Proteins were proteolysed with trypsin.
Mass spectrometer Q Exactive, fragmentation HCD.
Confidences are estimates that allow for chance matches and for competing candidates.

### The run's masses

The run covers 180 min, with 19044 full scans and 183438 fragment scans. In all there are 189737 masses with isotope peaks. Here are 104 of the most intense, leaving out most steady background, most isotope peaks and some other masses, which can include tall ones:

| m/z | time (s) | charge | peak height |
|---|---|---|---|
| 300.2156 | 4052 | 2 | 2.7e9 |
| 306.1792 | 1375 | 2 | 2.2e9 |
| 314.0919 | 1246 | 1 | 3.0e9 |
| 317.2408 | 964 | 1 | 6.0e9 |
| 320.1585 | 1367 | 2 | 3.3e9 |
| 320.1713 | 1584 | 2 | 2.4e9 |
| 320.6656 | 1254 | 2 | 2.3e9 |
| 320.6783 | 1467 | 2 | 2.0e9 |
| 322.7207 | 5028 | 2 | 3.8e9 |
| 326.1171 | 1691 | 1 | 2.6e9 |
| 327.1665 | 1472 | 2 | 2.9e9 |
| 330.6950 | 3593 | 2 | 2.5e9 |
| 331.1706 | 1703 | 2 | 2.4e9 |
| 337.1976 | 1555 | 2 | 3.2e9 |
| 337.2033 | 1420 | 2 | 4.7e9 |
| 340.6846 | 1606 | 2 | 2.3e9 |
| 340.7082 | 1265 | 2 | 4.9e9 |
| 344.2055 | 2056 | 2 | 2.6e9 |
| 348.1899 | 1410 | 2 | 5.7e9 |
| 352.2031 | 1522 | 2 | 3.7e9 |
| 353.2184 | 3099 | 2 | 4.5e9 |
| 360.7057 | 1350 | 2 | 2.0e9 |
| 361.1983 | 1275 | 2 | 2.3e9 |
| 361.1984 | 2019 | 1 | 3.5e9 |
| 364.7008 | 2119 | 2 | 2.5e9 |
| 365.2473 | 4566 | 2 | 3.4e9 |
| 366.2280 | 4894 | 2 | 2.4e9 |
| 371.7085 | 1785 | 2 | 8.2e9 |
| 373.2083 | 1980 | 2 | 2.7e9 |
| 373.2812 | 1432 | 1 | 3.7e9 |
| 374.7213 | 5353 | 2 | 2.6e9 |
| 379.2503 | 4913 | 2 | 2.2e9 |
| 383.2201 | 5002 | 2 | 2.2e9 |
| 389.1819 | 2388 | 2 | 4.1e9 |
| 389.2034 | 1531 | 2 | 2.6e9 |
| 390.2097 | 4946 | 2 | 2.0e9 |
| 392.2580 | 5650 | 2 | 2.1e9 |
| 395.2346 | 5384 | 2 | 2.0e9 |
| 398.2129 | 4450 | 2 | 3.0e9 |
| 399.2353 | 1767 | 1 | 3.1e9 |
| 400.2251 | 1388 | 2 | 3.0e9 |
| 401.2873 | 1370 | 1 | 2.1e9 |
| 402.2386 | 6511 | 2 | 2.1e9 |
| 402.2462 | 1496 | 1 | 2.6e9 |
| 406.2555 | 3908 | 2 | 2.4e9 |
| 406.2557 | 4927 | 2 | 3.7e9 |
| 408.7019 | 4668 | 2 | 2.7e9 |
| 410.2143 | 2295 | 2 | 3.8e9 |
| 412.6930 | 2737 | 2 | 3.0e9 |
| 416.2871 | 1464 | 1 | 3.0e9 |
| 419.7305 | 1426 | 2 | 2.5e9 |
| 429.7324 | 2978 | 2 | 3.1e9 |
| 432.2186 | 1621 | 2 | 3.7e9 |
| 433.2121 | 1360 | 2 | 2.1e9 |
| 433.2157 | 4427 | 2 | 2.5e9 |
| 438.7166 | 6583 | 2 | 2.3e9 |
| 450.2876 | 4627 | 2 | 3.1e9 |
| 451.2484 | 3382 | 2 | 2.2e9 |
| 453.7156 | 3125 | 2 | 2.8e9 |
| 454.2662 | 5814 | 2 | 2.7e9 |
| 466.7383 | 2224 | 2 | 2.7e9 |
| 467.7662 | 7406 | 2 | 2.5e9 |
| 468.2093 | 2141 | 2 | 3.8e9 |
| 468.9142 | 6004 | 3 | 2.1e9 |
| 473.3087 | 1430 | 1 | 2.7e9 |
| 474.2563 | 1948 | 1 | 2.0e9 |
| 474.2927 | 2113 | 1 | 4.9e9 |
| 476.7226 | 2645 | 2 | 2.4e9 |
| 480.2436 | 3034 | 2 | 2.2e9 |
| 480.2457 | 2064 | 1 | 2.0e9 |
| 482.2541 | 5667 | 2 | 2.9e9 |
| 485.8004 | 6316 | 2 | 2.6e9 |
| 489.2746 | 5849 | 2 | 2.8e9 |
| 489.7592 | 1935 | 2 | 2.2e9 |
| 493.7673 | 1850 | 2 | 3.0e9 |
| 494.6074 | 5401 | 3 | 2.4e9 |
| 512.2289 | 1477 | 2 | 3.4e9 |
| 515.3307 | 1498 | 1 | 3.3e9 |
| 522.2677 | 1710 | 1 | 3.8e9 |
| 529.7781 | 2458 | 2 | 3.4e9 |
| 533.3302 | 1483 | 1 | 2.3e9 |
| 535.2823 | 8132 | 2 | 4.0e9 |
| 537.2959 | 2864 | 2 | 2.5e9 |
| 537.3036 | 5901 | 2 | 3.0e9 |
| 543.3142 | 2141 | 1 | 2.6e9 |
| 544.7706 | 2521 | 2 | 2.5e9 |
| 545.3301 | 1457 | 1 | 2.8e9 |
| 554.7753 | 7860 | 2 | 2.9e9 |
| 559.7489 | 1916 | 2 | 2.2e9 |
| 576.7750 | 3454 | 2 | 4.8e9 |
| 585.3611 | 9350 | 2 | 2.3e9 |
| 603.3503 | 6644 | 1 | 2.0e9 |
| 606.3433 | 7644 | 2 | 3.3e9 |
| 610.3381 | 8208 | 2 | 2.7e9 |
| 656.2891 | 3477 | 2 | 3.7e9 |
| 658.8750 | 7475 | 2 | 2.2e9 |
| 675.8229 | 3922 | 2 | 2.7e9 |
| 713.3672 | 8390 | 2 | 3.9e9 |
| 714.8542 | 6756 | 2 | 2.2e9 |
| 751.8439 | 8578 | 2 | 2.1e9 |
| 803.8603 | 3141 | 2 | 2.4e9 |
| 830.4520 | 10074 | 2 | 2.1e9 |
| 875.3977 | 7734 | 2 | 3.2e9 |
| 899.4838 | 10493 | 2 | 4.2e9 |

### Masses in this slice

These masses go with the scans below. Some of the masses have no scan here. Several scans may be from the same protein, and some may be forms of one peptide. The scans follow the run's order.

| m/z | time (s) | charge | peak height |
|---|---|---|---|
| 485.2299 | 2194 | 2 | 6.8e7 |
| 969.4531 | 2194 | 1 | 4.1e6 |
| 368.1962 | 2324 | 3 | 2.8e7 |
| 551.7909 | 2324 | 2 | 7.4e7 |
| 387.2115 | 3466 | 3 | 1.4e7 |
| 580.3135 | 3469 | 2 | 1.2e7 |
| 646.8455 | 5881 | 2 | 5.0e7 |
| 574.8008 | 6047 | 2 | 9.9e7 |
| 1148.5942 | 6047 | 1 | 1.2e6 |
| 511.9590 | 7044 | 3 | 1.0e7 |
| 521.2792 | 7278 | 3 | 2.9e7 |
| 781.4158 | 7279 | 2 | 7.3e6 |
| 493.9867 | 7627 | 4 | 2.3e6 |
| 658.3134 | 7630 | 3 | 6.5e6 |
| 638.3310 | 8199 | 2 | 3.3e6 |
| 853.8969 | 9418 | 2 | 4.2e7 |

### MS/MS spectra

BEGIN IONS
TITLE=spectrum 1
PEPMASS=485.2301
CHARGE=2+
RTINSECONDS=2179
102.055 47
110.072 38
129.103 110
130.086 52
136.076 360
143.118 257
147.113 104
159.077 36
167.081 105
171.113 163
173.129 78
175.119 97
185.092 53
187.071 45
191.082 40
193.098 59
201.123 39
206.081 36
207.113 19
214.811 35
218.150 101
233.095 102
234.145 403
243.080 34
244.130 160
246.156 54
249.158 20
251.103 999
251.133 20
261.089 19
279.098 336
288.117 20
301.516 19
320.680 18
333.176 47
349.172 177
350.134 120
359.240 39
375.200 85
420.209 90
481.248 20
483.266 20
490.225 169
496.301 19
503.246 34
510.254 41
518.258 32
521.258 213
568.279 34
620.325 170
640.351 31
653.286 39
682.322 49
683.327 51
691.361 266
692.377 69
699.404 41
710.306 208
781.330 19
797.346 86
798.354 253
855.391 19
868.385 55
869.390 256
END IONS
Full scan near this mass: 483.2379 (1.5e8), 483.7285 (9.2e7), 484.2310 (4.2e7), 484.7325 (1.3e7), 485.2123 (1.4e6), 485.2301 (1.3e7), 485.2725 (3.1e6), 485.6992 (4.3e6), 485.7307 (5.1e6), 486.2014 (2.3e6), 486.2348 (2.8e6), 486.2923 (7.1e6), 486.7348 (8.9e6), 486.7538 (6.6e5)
Putative IDs: {"DYAVTAN[+0.9840]SK": 0.99}
Peak labels: [(129.103, "y1-H2O"), (130.086, "y1-NH3"), (136.076, "immonium Y"), (143.118, "int(AV-CO)"), (147.113, "y1"), (159.077, "int(AN[+0.9840]-CO)"), (171.113, "int(AV)"), (173.129, "int(VT-CO)"), (187.071, "int(AN[+0.9840])"), (201.123, "int(VT)"), (234.145, "y2"), (251.103, "a2"), (261.089, "b2-H2O"), (279.098, "b2"), (288.117, "int(TAN[+0.9840])"), (349.172, "y3"), (350.134, "b3"), (420.209, "y4"), (503.246, "y5-H2O"), (521.258, "y5"), (620.325, "y6"), (691.361, "y7")]

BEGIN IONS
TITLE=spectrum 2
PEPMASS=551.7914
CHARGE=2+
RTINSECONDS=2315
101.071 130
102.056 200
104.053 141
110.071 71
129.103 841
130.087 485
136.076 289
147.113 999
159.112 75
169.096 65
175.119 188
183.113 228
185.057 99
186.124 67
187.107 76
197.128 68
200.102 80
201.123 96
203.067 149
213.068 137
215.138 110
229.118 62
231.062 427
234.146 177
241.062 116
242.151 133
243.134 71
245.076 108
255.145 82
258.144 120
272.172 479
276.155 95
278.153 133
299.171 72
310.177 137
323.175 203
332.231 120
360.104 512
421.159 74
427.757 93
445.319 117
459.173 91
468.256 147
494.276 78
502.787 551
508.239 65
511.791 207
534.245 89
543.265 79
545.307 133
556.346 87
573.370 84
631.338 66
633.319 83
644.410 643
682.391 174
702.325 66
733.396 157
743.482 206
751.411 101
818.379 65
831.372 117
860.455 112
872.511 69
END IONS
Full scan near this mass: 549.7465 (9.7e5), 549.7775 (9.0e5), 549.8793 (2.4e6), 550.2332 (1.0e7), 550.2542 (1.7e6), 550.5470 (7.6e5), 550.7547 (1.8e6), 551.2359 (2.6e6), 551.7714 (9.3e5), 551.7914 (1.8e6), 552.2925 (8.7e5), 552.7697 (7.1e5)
Putative IDs: {"DDEVAQLK[+57.0215]K": 0.90}
Peak labels: [(101.071, "immonium Q"), (102.056, "immonium E"), (129.103, "y1-H2O"), (130.087, "y1-NH3"), (147.113, "y1"), (203.067, "a2"), (231.062, "b2"), (299.171, "int(VAQ)"), (332.231, "y2"), (360.104, "b3"), (427.757, "y7-H2O++"), (445.319, "y3"), (459.173, "b4"), (494.276, "y8++"), (556.346, "y4-NH3"), (573.370, "y4"), (644.410, "y5"), (743.482, "y6"), (872.511, "y7")]

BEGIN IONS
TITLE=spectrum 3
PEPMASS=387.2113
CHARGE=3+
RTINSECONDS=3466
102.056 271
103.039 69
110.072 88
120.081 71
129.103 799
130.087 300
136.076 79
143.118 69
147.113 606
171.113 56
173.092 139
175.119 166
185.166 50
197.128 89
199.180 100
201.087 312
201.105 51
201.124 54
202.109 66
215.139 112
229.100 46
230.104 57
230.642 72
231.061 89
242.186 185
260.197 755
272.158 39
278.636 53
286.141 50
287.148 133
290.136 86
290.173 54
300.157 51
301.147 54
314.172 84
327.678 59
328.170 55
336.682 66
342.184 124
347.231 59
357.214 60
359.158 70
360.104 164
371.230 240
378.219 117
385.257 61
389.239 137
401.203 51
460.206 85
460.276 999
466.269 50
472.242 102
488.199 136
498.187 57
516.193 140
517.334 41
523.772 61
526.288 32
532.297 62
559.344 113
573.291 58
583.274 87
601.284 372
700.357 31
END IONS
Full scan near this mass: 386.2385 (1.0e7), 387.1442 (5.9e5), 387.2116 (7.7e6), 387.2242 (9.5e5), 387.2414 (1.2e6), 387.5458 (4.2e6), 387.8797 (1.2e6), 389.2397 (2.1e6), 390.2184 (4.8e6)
Putative IDs: {"LKDDEVAQ[+0.9840]LK": 0.99}
Peak labels: [(102.056, "immonium E"), (129.103, "y1-H2O"), (130.087, "y1-NH3"), (143.118, "int(VA-CO)"), (147.113, "y1"), (171.113, "int(VA)"), (173.092, "int(AQ[+0.9840]-CO)"), (201.087, "int(AQ[+0.9840])"), (230.642, "y4++"), (231.061, "int(DD)"), (242.186, "b2"), (260.197, "y2"), (300.157, "int(EVA)"), (301.147, "b5++"), (314.172, "int(AQ[+0.9840]L)"), (357.214, "b3"), (359.158, "int(KDD)"), (360.104, "int(DDE)"), (371.230, "y3-H2O"), (389.239, "y3"), (460.276, "y4"), (472.242, "b4"), (488.199, "int(KDDE)"), (523.772, "y9++"), (559.344, "y5"), (573.291, "a5"), (583.274, "b5-H2O"), (601.284, "b5"), (700.357, "b6")]

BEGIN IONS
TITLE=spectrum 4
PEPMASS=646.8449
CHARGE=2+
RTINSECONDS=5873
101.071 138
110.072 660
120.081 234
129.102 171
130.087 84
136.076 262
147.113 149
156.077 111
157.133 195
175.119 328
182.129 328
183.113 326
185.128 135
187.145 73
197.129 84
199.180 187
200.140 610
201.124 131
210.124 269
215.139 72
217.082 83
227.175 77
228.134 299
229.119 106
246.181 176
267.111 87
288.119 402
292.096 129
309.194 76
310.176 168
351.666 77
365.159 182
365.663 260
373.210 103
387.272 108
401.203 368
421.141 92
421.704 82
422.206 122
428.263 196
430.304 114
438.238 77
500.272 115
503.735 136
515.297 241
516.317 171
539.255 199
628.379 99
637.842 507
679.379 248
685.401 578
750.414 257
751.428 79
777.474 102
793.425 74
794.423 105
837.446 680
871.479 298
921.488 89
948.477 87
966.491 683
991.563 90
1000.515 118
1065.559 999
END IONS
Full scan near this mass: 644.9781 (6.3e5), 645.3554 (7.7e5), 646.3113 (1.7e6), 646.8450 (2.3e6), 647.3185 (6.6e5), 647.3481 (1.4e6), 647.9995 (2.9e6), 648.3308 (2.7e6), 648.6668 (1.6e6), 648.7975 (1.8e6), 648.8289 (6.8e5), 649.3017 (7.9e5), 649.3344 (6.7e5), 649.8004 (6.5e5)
Putative IDs: {"QVVESAYEVIR": 0.99}
Peak labels: [(101.071, "a1"), (136.076, "immonium Y"), (175.119, "y1"), (200.140, "a2"), (201.124, "int(VE-CO)"), (210.124, "b2-H2O"), (217.082, "int(ES)"), (228.134, "b2"), (229.119, "int(VE)"), (288.119, "int(ESA)"), (309.194, "b3-H2O"), (310.176, "b3-NH3"), (387.272, "y3"), (438.238, "b4-H2O"), (516.317, "y4"), (637.842, "prec-H2O++"), (679.379, "y5"), (750.414, "y6"), (837.446, "y7"), (948.477, "y8-H2O"), (966.491, "y8"), (1065.559, "y9")]
Apparently also in the isolation window: SGM[+15.9949]EWGLSPVGR (2+), giving b3 292.096, b4 421.141, y4 428.263, y5 515.297, y6 628.379, y7 685.401, y8 871.479, y9 1000.515

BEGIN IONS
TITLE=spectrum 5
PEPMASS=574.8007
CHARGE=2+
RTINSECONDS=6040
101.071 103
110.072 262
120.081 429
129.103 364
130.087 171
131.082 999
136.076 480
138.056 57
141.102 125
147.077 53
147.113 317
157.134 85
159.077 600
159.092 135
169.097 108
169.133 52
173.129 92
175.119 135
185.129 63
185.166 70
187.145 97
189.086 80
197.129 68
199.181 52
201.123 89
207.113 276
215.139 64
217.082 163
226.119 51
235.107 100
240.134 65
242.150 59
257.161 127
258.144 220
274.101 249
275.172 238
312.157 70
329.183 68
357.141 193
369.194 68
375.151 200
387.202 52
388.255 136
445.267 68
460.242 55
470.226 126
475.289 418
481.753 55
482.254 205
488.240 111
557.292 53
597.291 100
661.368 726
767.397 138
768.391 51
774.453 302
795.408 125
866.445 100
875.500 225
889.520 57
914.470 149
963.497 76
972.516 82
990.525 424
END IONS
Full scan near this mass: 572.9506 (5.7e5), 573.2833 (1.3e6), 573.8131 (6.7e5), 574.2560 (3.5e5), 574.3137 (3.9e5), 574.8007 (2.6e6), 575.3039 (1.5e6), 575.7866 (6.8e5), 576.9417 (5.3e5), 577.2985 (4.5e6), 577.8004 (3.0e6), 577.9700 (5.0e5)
Putative IDs: {"SADTLWSIQK": 0.99}
Peak labels: [(101.071, "immonium Q"), (129.103, "y1-H2O"), (130.087, "y1-NH3"), (131.082, "a2"), (147.113, "y1"), (159.077, "b2"), (159.092, "immonium W"), (173.129, "int(SI-CO)"), (187.145, "int(TL-CO)"), (189.086, "int(DT-CO)"), (197.129, "int(TL-H2O)"), (201.123, "int(SI)"), (215.139, "int(TL)"), (217.082, "int(DT)"), (242.150, "int(IQ)"), (257.161, "y2-H2O"), (258.144, "y2-NH3"), (274.101, "b3"), (275.172, "y2"), (329.183, "int(SIQ)"), (357.141, "b4-H2O"), (369.194, "int(LWS-H2O)"), (375.151, "b4"), (387.202, "int(LWS)"), (388.255, "y3"), (460.242, "a5"), (470.226, "b5-H2O"), (475.289, "y4"), (488.240, "b5"), (661.368, "y5"), (774.453, "y6"), (875.500, "y7"), (972.516, "y8-H2O"), (990.525, "y8")]

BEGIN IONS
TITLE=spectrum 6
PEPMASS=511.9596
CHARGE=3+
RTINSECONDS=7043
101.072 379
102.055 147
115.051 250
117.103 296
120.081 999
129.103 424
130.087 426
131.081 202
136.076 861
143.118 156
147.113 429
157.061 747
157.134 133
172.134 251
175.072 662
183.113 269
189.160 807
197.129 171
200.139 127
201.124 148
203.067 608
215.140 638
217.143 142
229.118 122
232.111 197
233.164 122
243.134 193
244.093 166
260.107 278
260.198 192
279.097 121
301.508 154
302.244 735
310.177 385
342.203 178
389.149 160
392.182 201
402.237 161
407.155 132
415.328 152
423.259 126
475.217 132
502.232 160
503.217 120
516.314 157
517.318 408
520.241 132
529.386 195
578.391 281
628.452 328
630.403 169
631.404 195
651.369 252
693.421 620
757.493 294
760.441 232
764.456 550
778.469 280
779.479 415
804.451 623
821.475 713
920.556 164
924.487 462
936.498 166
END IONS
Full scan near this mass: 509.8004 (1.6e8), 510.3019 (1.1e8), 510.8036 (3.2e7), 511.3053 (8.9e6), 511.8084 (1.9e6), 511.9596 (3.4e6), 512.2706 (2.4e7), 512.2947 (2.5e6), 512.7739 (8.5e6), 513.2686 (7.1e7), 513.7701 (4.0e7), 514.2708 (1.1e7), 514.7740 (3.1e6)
Against scan 4, the neutral mass is about 241.18 Da heavier. Shifted by that mass: that scan's y3 to 628.452 (y5 here), y4 to 757.493 (y6 here), y5 to 920.556 (y7 here).
Putative IDs: {"QVVESAYEVIRLK": 0.99}
Peak labels: [(101.072, "a1"), (102.055, "immonium E"), (129.103, "y1-H2O"), (130.087, "y1-NH3"), (136.076, "immonium Y"), (147.113, "y1"), (200.139, "a2"), (260.198, "y2"), (310.177, "b3-NH3"), (529.386, "y4"), (628.452, "y5"), (757.493, "y6"), (920.556, "y7")]

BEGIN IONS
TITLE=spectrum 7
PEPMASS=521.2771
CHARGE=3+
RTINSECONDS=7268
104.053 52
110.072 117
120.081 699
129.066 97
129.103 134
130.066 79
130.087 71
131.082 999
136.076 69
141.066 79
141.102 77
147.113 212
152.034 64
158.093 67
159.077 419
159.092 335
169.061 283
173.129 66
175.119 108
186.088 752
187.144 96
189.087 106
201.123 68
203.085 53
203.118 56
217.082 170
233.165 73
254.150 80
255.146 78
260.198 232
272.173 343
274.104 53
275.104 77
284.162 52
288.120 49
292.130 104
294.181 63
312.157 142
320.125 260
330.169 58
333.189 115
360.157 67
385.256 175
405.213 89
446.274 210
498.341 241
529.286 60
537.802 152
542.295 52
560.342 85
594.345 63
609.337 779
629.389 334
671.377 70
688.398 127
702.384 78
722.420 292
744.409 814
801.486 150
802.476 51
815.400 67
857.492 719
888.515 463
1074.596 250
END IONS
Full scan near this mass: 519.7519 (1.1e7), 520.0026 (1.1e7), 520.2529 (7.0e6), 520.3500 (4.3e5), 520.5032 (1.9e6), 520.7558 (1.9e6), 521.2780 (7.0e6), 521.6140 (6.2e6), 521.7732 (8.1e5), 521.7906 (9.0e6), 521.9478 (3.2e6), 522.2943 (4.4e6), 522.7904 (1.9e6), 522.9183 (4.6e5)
Compared with scan 5, the neutral mass is about 413.22 Da heavier. Shared peaks include that scan's b2, b3 and y1. Moved by the same mass: that scan's y2 to 688.398 (y5 here), y3 to 801.486 (y6 here), y4 to 888.515 (y7 here), y5 to 1074.596 (y8 here).
Putative IDs: {"SADTLWSIQK[+57.0215]DLK": 0.70}
Peak labels: [(129.103, "y1-H2O"), (130.087, "y1-NH3"), (131.082, "a2"), (141.066, "b2-H2O"), (147.113, "y1"), (159.077, "b2"), (159.092, "immonium W"), (260.198, "y2"), (274.104, "b3"), (288.120, "int(ADT)"), (312.157, "int(DTL-H2O)"), (330.169, "int(DTL)"), (529.286, "y8-NH3++"), (537.802, "y8++"), (542.295, "int(IQK[+57.0215]D)"), (560.342, "y4"), (594.345, "y9++"), (671.377, "y5-NH3"), (688.398, "y5"), (702.384, "y11++"), (801.486, "y6"), (888.515, "y7"), (1074.596, "y8")]

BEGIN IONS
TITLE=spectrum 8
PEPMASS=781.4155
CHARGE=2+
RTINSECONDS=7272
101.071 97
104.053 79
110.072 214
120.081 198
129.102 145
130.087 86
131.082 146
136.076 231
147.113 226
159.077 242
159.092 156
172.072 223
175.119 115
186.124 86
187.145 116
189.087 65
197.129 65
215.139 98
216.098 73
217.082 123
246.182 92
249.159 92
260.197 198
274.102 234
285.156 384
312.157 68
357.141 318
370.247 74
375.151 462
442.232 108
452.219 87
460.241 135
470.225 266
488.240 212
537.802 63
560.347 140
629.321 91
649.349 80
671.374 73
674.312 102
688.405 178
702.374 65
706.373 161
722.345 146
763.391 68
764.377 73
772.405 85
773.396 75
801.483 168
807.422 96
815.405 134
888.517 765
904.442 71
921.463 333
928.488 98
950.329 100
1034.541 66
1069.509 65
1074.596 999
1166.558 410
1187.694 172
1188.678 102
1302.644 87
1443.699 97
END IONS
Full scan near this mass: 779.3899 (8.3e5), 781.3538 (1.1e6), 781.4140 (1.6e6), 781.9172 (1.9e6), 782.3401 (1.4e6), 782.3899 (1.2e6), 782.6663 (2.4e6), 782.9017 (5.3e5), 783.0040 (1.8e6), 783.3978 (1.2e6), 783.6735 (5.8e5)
Compared with scan 5, the neutral mass is about 413.23 Da heavier. The peaks in common include that scan's b2, b3, b4, b5 and y1. Moved by the same mass: scan 5's y2 to 688.405 (y5 here), y3 to 801.483 (y6 here), y4 to 888.517 (y7 here), y5 to 1074.596 (y8 here), y6 to 1187.694 (y9 here).
Putative IDs: {"SADTLWSIQK[+57.0215]DLK": 0.70}
Peak labels: [(101.071, "immonium Q"), (129.102, "y1-H2O"), (130.087, "y1-NH3"), (131.082, "a2"), (147.113, "y1"), (159.077, "b2"), (159.092, "immonium W"), (187.145, "int(TL-CO)"), (189.087, "int(DT-CO)"), (197.129, "int(TL-H2O)"), (215.139, "int(TL)"), (217.082, "int(DT)"), (260.197, "y2"), (274.102, "b3"), (357.141, "b4-H2O"), (375.151, "b4"), (460.241, "a5"), (470.225, "b5-H2O"), (488.240, "b5"), (537.802, "y8++"), (560.347, "y4"), (671.374, "y5-NH3"), (674.312, "b6"), (688.405, "y5"), (702.374, "y11++"), (772.405, "prec-H2O++"), (801.483, "y6"), (888.517, "y7"), (1074.596, "y8"), (1187.694, "y9"), (1302.644, "b11")]

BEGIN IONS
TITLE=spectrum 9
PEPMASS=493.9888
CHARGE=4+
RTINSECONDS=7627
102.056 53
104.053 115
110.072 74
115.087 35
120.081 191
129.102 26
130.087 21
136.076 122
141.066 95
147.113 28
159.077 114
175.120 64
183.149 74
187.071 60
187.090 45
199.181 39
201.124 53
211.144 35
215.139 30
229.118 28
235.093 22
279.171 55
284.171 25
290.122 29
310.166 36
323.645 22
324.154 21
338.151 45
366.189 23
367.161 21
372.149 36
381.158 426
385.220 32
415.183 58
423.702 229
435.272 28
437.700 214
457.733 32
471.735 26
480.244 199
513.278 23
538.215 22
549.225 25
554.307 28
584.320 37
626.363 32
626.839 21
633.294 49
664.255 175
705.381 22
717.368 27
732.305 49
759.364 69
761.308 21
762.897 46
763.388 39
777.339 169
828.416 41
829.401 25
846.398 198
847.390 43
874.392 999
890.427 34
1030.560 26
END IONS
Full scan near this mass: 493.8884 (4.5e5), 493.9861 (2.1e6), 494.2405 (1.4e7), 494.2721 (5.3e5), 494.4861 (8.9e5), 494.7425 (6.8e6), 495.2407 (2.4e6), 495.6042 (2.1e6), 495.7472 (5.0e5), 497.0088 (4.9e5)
Putative IDs: {"GEMMDLQ[+0.9840]HGSLFLQTHK": 0.95}
Peak labels: [(102.056, "immonium E"), (104.053, "immonium M"), (110.072, "immonium H"), (120.081, "immonium F"), (129.102, "y1-H2O"), (130.087, "y1-NH3"), (147.113, "y1"), (159.077, "a2"), (187.071, "b2"), (284.171, "y2"), (385.220, "y3"), (513.278, "y4"), (584.320, "y10++"), (626.363, "y5"), (705.381, "y12++"), (762.897, "y13++"), (828.416, "y14++"), (1030.560, "y9")]

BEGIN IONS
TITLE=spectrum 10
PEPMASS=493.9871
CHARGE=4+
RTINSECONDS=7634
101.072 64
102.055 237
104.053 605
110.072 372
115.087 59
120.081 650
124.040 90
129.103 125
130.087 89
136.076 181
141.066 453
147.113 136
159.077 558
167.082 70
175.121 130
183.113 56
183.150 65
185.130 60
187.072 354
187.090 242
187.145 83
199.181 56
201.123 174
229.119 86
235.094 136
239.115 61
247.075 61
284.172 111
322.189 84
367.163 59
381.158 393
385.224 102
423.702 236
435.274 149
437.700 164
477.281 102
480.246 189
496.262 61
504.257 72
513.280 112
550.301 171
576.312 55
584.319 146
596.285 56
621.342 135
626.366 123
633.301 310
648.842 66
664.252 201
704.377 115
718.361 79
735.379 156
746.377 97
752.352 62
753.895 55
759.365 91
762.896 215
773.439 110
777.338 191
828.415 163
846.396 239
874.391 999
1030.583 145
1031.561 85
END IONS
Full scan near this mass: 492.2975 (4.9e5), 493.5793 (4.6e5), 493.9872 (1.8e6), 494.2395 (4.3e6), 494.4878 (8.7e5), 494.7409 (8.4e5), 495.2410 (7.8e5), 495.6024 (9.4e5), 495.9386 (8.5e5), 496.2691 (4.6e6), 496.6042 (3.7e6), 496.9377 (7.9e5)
The same precursor as scan 9 and at about the same time. Shared peaks include that scan's y2, y3, y4, y5, y9, y10++, y13++ and y14++.
Putative IDs: {"GEMMDLQ[+0.9840]HGSLFLQTHK": 0.98}
Peak labels: [(101.072, "immonium Q"), (102.055, "immonium E"), (104.053, "immonium M"), (110.072, "immonium H"), (120.081, "immonium F"), (129.103, "y1-H2O"), (130.087, "y1-NH3"), (147.113, "y1"), (159.077, "a2"), (187.072, "b2"), (284.172, "y2"), (385.224, "y3"), (513.280, "y4"), (584.319, "y10++"), (596.285, "y15+++"), (626.366, "y5"), (648.842, "y11++"), (753.895, "y13-H2O++"), (762.896, "y13++"), (773.439, "y6"), (828.415, "y14++"), (1030.583, "y9")]

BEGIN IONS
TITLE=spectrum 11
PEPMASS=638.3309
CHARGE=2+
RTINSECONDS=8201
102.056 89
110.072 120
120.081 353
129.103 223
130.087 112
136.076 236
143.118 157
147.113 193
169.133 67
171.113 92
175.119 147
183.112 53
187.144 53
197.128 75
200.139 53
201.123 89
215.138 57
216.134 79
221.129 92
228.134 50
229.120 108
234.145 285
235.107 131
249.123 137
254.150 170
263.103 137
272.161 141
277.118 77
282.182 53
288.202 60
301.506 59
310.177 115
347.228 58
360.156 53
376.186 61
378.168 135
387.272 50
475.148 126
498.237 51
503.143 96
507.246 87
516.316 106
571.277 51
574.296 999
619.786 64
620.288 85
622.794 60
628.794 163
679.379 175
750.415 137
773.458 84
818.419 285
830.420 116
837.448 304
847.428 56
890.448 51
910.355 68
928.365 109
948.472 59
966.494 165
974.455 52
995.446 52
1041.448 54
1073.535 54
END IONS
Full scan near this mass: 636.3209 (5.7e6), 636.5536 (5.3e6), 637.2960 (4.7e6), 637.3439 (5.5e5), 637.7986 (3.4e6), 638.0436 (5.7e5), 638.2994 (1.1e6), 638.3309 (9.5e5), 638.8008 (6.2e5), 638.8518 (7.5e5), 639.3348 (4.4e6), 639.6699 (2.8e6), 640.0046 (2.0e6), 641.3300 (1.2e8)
Relative to scan 4, the neutral mass is about 17.03 Da lighter. Recurring here: that scan's y1, y3, y4, y5, y6, y7 and y8.
Putative IDs: {"[-17.0265]-QVVESAYEVIR": 0.99}
Peak labels: [(102.056, "immonium E"), (136.076, "immonium Y"), (175.119, "y1"), (183.112, "a2"), (282.182, "a3"), (288.202, "y2"), (310.177, "b3"), (387.272, "y3"), (516.316, "y4"), (679.379, "y5"), (750.415, "y6"), (837.448, "y7"), (948.472, "y8-H2O"), (966.494, "y8")]

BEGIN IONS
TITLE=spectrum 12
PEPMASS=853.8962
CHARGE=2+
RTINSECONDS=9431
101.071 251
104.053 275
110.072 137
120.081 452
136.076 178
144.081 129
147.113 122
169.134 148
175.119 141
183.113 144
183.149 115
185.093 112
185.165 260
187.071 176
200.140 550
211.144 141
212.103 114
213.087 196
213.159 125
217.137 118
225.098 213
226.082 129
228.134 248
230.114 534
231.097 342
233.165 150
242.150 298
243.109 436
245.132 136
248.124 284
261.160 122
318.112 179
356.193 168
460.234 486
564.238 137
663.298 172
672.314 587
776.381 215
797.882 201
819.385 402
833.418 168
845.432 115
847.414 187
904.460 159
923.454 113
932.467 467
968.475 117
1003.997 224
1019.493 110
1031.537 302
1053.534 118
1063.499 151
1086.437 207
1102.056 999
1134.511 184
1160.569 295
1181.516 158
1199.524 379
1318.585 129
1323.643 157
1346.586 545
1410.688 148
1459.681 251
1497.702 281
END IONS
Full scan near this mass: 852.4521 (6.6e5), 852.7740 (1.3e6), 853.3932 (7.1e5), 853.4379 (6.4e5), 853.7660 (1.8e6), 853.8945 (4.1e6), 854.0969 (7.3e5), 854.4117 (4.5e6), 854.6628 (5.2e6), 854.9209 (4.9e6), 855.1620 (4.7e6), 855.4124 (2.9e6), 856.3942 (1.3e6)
Putative IDs: {"GEMMDLQHGSLFLQT": 0.80}
Peak labels: [(101.071, "immonium Q"), (104.053, "immonium M"), (110.072, "immonium H"), (120.081, "immonium F"), (187.071, "b2"), (230.114, "y2-H2O"), (231.097, "y2-NH3"), (248.124, "y2"), (318.112, "b3"), (1086.437, "b10"), (1181.516, "b11-H2O"), (1199.524, "b11"), (1318.585, "a12"), (1346.586, "b12"), (1459.681, "b13")]

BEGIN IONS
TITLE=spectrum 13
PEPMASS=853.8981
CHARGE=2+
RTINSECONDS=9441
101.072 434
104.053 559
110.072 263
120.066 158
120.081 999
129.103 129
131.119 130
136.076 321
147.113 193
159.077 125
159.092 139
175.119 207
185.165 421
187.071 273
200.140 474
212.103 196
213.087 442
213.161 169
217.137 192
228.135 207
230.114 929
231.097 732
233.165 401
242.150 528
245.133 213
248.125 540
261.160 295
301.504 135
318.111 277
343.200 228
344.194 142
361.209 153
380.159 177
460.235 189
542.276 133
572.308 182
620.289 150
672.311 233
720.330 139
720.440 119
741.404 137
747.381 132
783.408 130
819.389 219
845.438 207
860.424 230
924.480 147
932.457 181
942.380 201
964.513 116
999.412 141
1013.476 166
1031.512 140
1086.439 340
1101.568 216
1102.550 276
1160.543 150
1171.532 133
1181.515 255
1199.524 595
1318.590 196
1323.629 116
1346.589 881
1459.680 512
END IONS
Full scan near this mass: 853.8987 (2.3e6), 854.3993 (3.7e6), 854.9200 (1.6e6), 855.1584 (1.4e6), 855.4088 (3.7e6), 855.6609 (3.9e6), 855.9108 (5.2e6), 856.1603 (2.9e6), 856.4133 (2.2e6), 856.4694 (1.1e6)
Putative IDs: {"GEMMDLQHGSLFLQT": 0.99}
Peak labels: [(101.072, "immonium Q"), (104.053, "immonium M"), (110.072, "immonium H"), (120.066, "y1"), (120.081, "immonium F"), (159.077, "a2"), (187.071, "b2"), (230.114, "y2-H2O"), (231.097, "y2-NH3"), (233.165, "int(LF-CO)"), (242.150, "int(LQ)"), (248.125, "y2"), (261.160, "int(LF)"), (318.111, "b3"), (343.200, "y3-H2O"), (361.209, "y3"), (572.308, "y10++"), (942.380, "b8"), (999.412, "b9"), (1086.439, "b10"), (1171.532, "a11"), (1181.515, "b11-H2O"), (1199.524, "b11"), (1318.590, "a12"), (1346.589, "b12"), (1459.680, "b13")]

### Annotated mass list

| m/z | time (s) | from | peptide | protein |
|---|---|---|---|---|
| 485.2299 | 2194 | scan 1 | DYAVTAN[+0.9840]SK | LDHB |
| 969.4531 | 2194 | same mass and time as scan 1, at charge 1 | DYAVTAN[+0.9840]SK | LDHB |
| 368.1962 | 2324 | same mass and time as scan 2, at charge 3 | DDEVAQLK[+57.0215]K | LDHB |
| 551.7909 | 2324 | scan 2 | DDEVAQLK[+57.0215]K | LDHB |
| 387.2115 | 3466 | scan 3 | LKDDEVAQ[+0.9840]LK | LDHB |
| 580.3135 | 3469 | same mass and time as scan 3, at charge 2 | LKDDEVAQ[+0.9840]LK | LDHB |
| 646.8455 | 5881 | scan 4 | QVVESAYEVIR | LDHB |
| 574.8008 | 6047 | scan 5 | SADTLWSIQK | LDHB |
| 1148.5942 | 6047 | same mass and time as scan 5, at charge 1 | SADTLWSIQK | LDHB |
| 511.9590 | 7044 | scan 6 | QVVESAYEVIRLK | LDHB |
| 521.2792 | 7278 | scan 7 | SADTLWSIQK[+57.0215]DLK (uncertain) | LDHB, if the peptide is right |
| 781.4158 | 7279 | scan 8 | SADTLWSIQK[+57.0215]DLK (uncertain) | LDHB, if the peptide is right |
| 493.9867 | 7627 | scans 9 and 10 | GEMMDLQ[+0.9840]HGSLFLQTHK | LDHB |
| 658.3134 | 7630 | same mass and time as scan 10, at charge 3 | GEMMDLQ[+0.9840]HGSLFLQTHK | LDHB |
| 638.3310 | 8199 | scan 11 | [-17.0265]-QVVESAYEVIR | LDHB |
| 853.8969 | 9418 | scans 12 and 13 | GEMMDLQHGSLFLQT | LDHB |

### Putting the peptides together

- Scans 1, 2, 3, 4, 5, 6, 9, 10, 11 and 13: 8 peptides of L-lactate dehydrogenase B chain (LDHB, P00337). These scans cover residues 60-76, 82-90, 233-245 and 308-328 of its 333 residues. Scans 7, 8 and 12 may belong here too.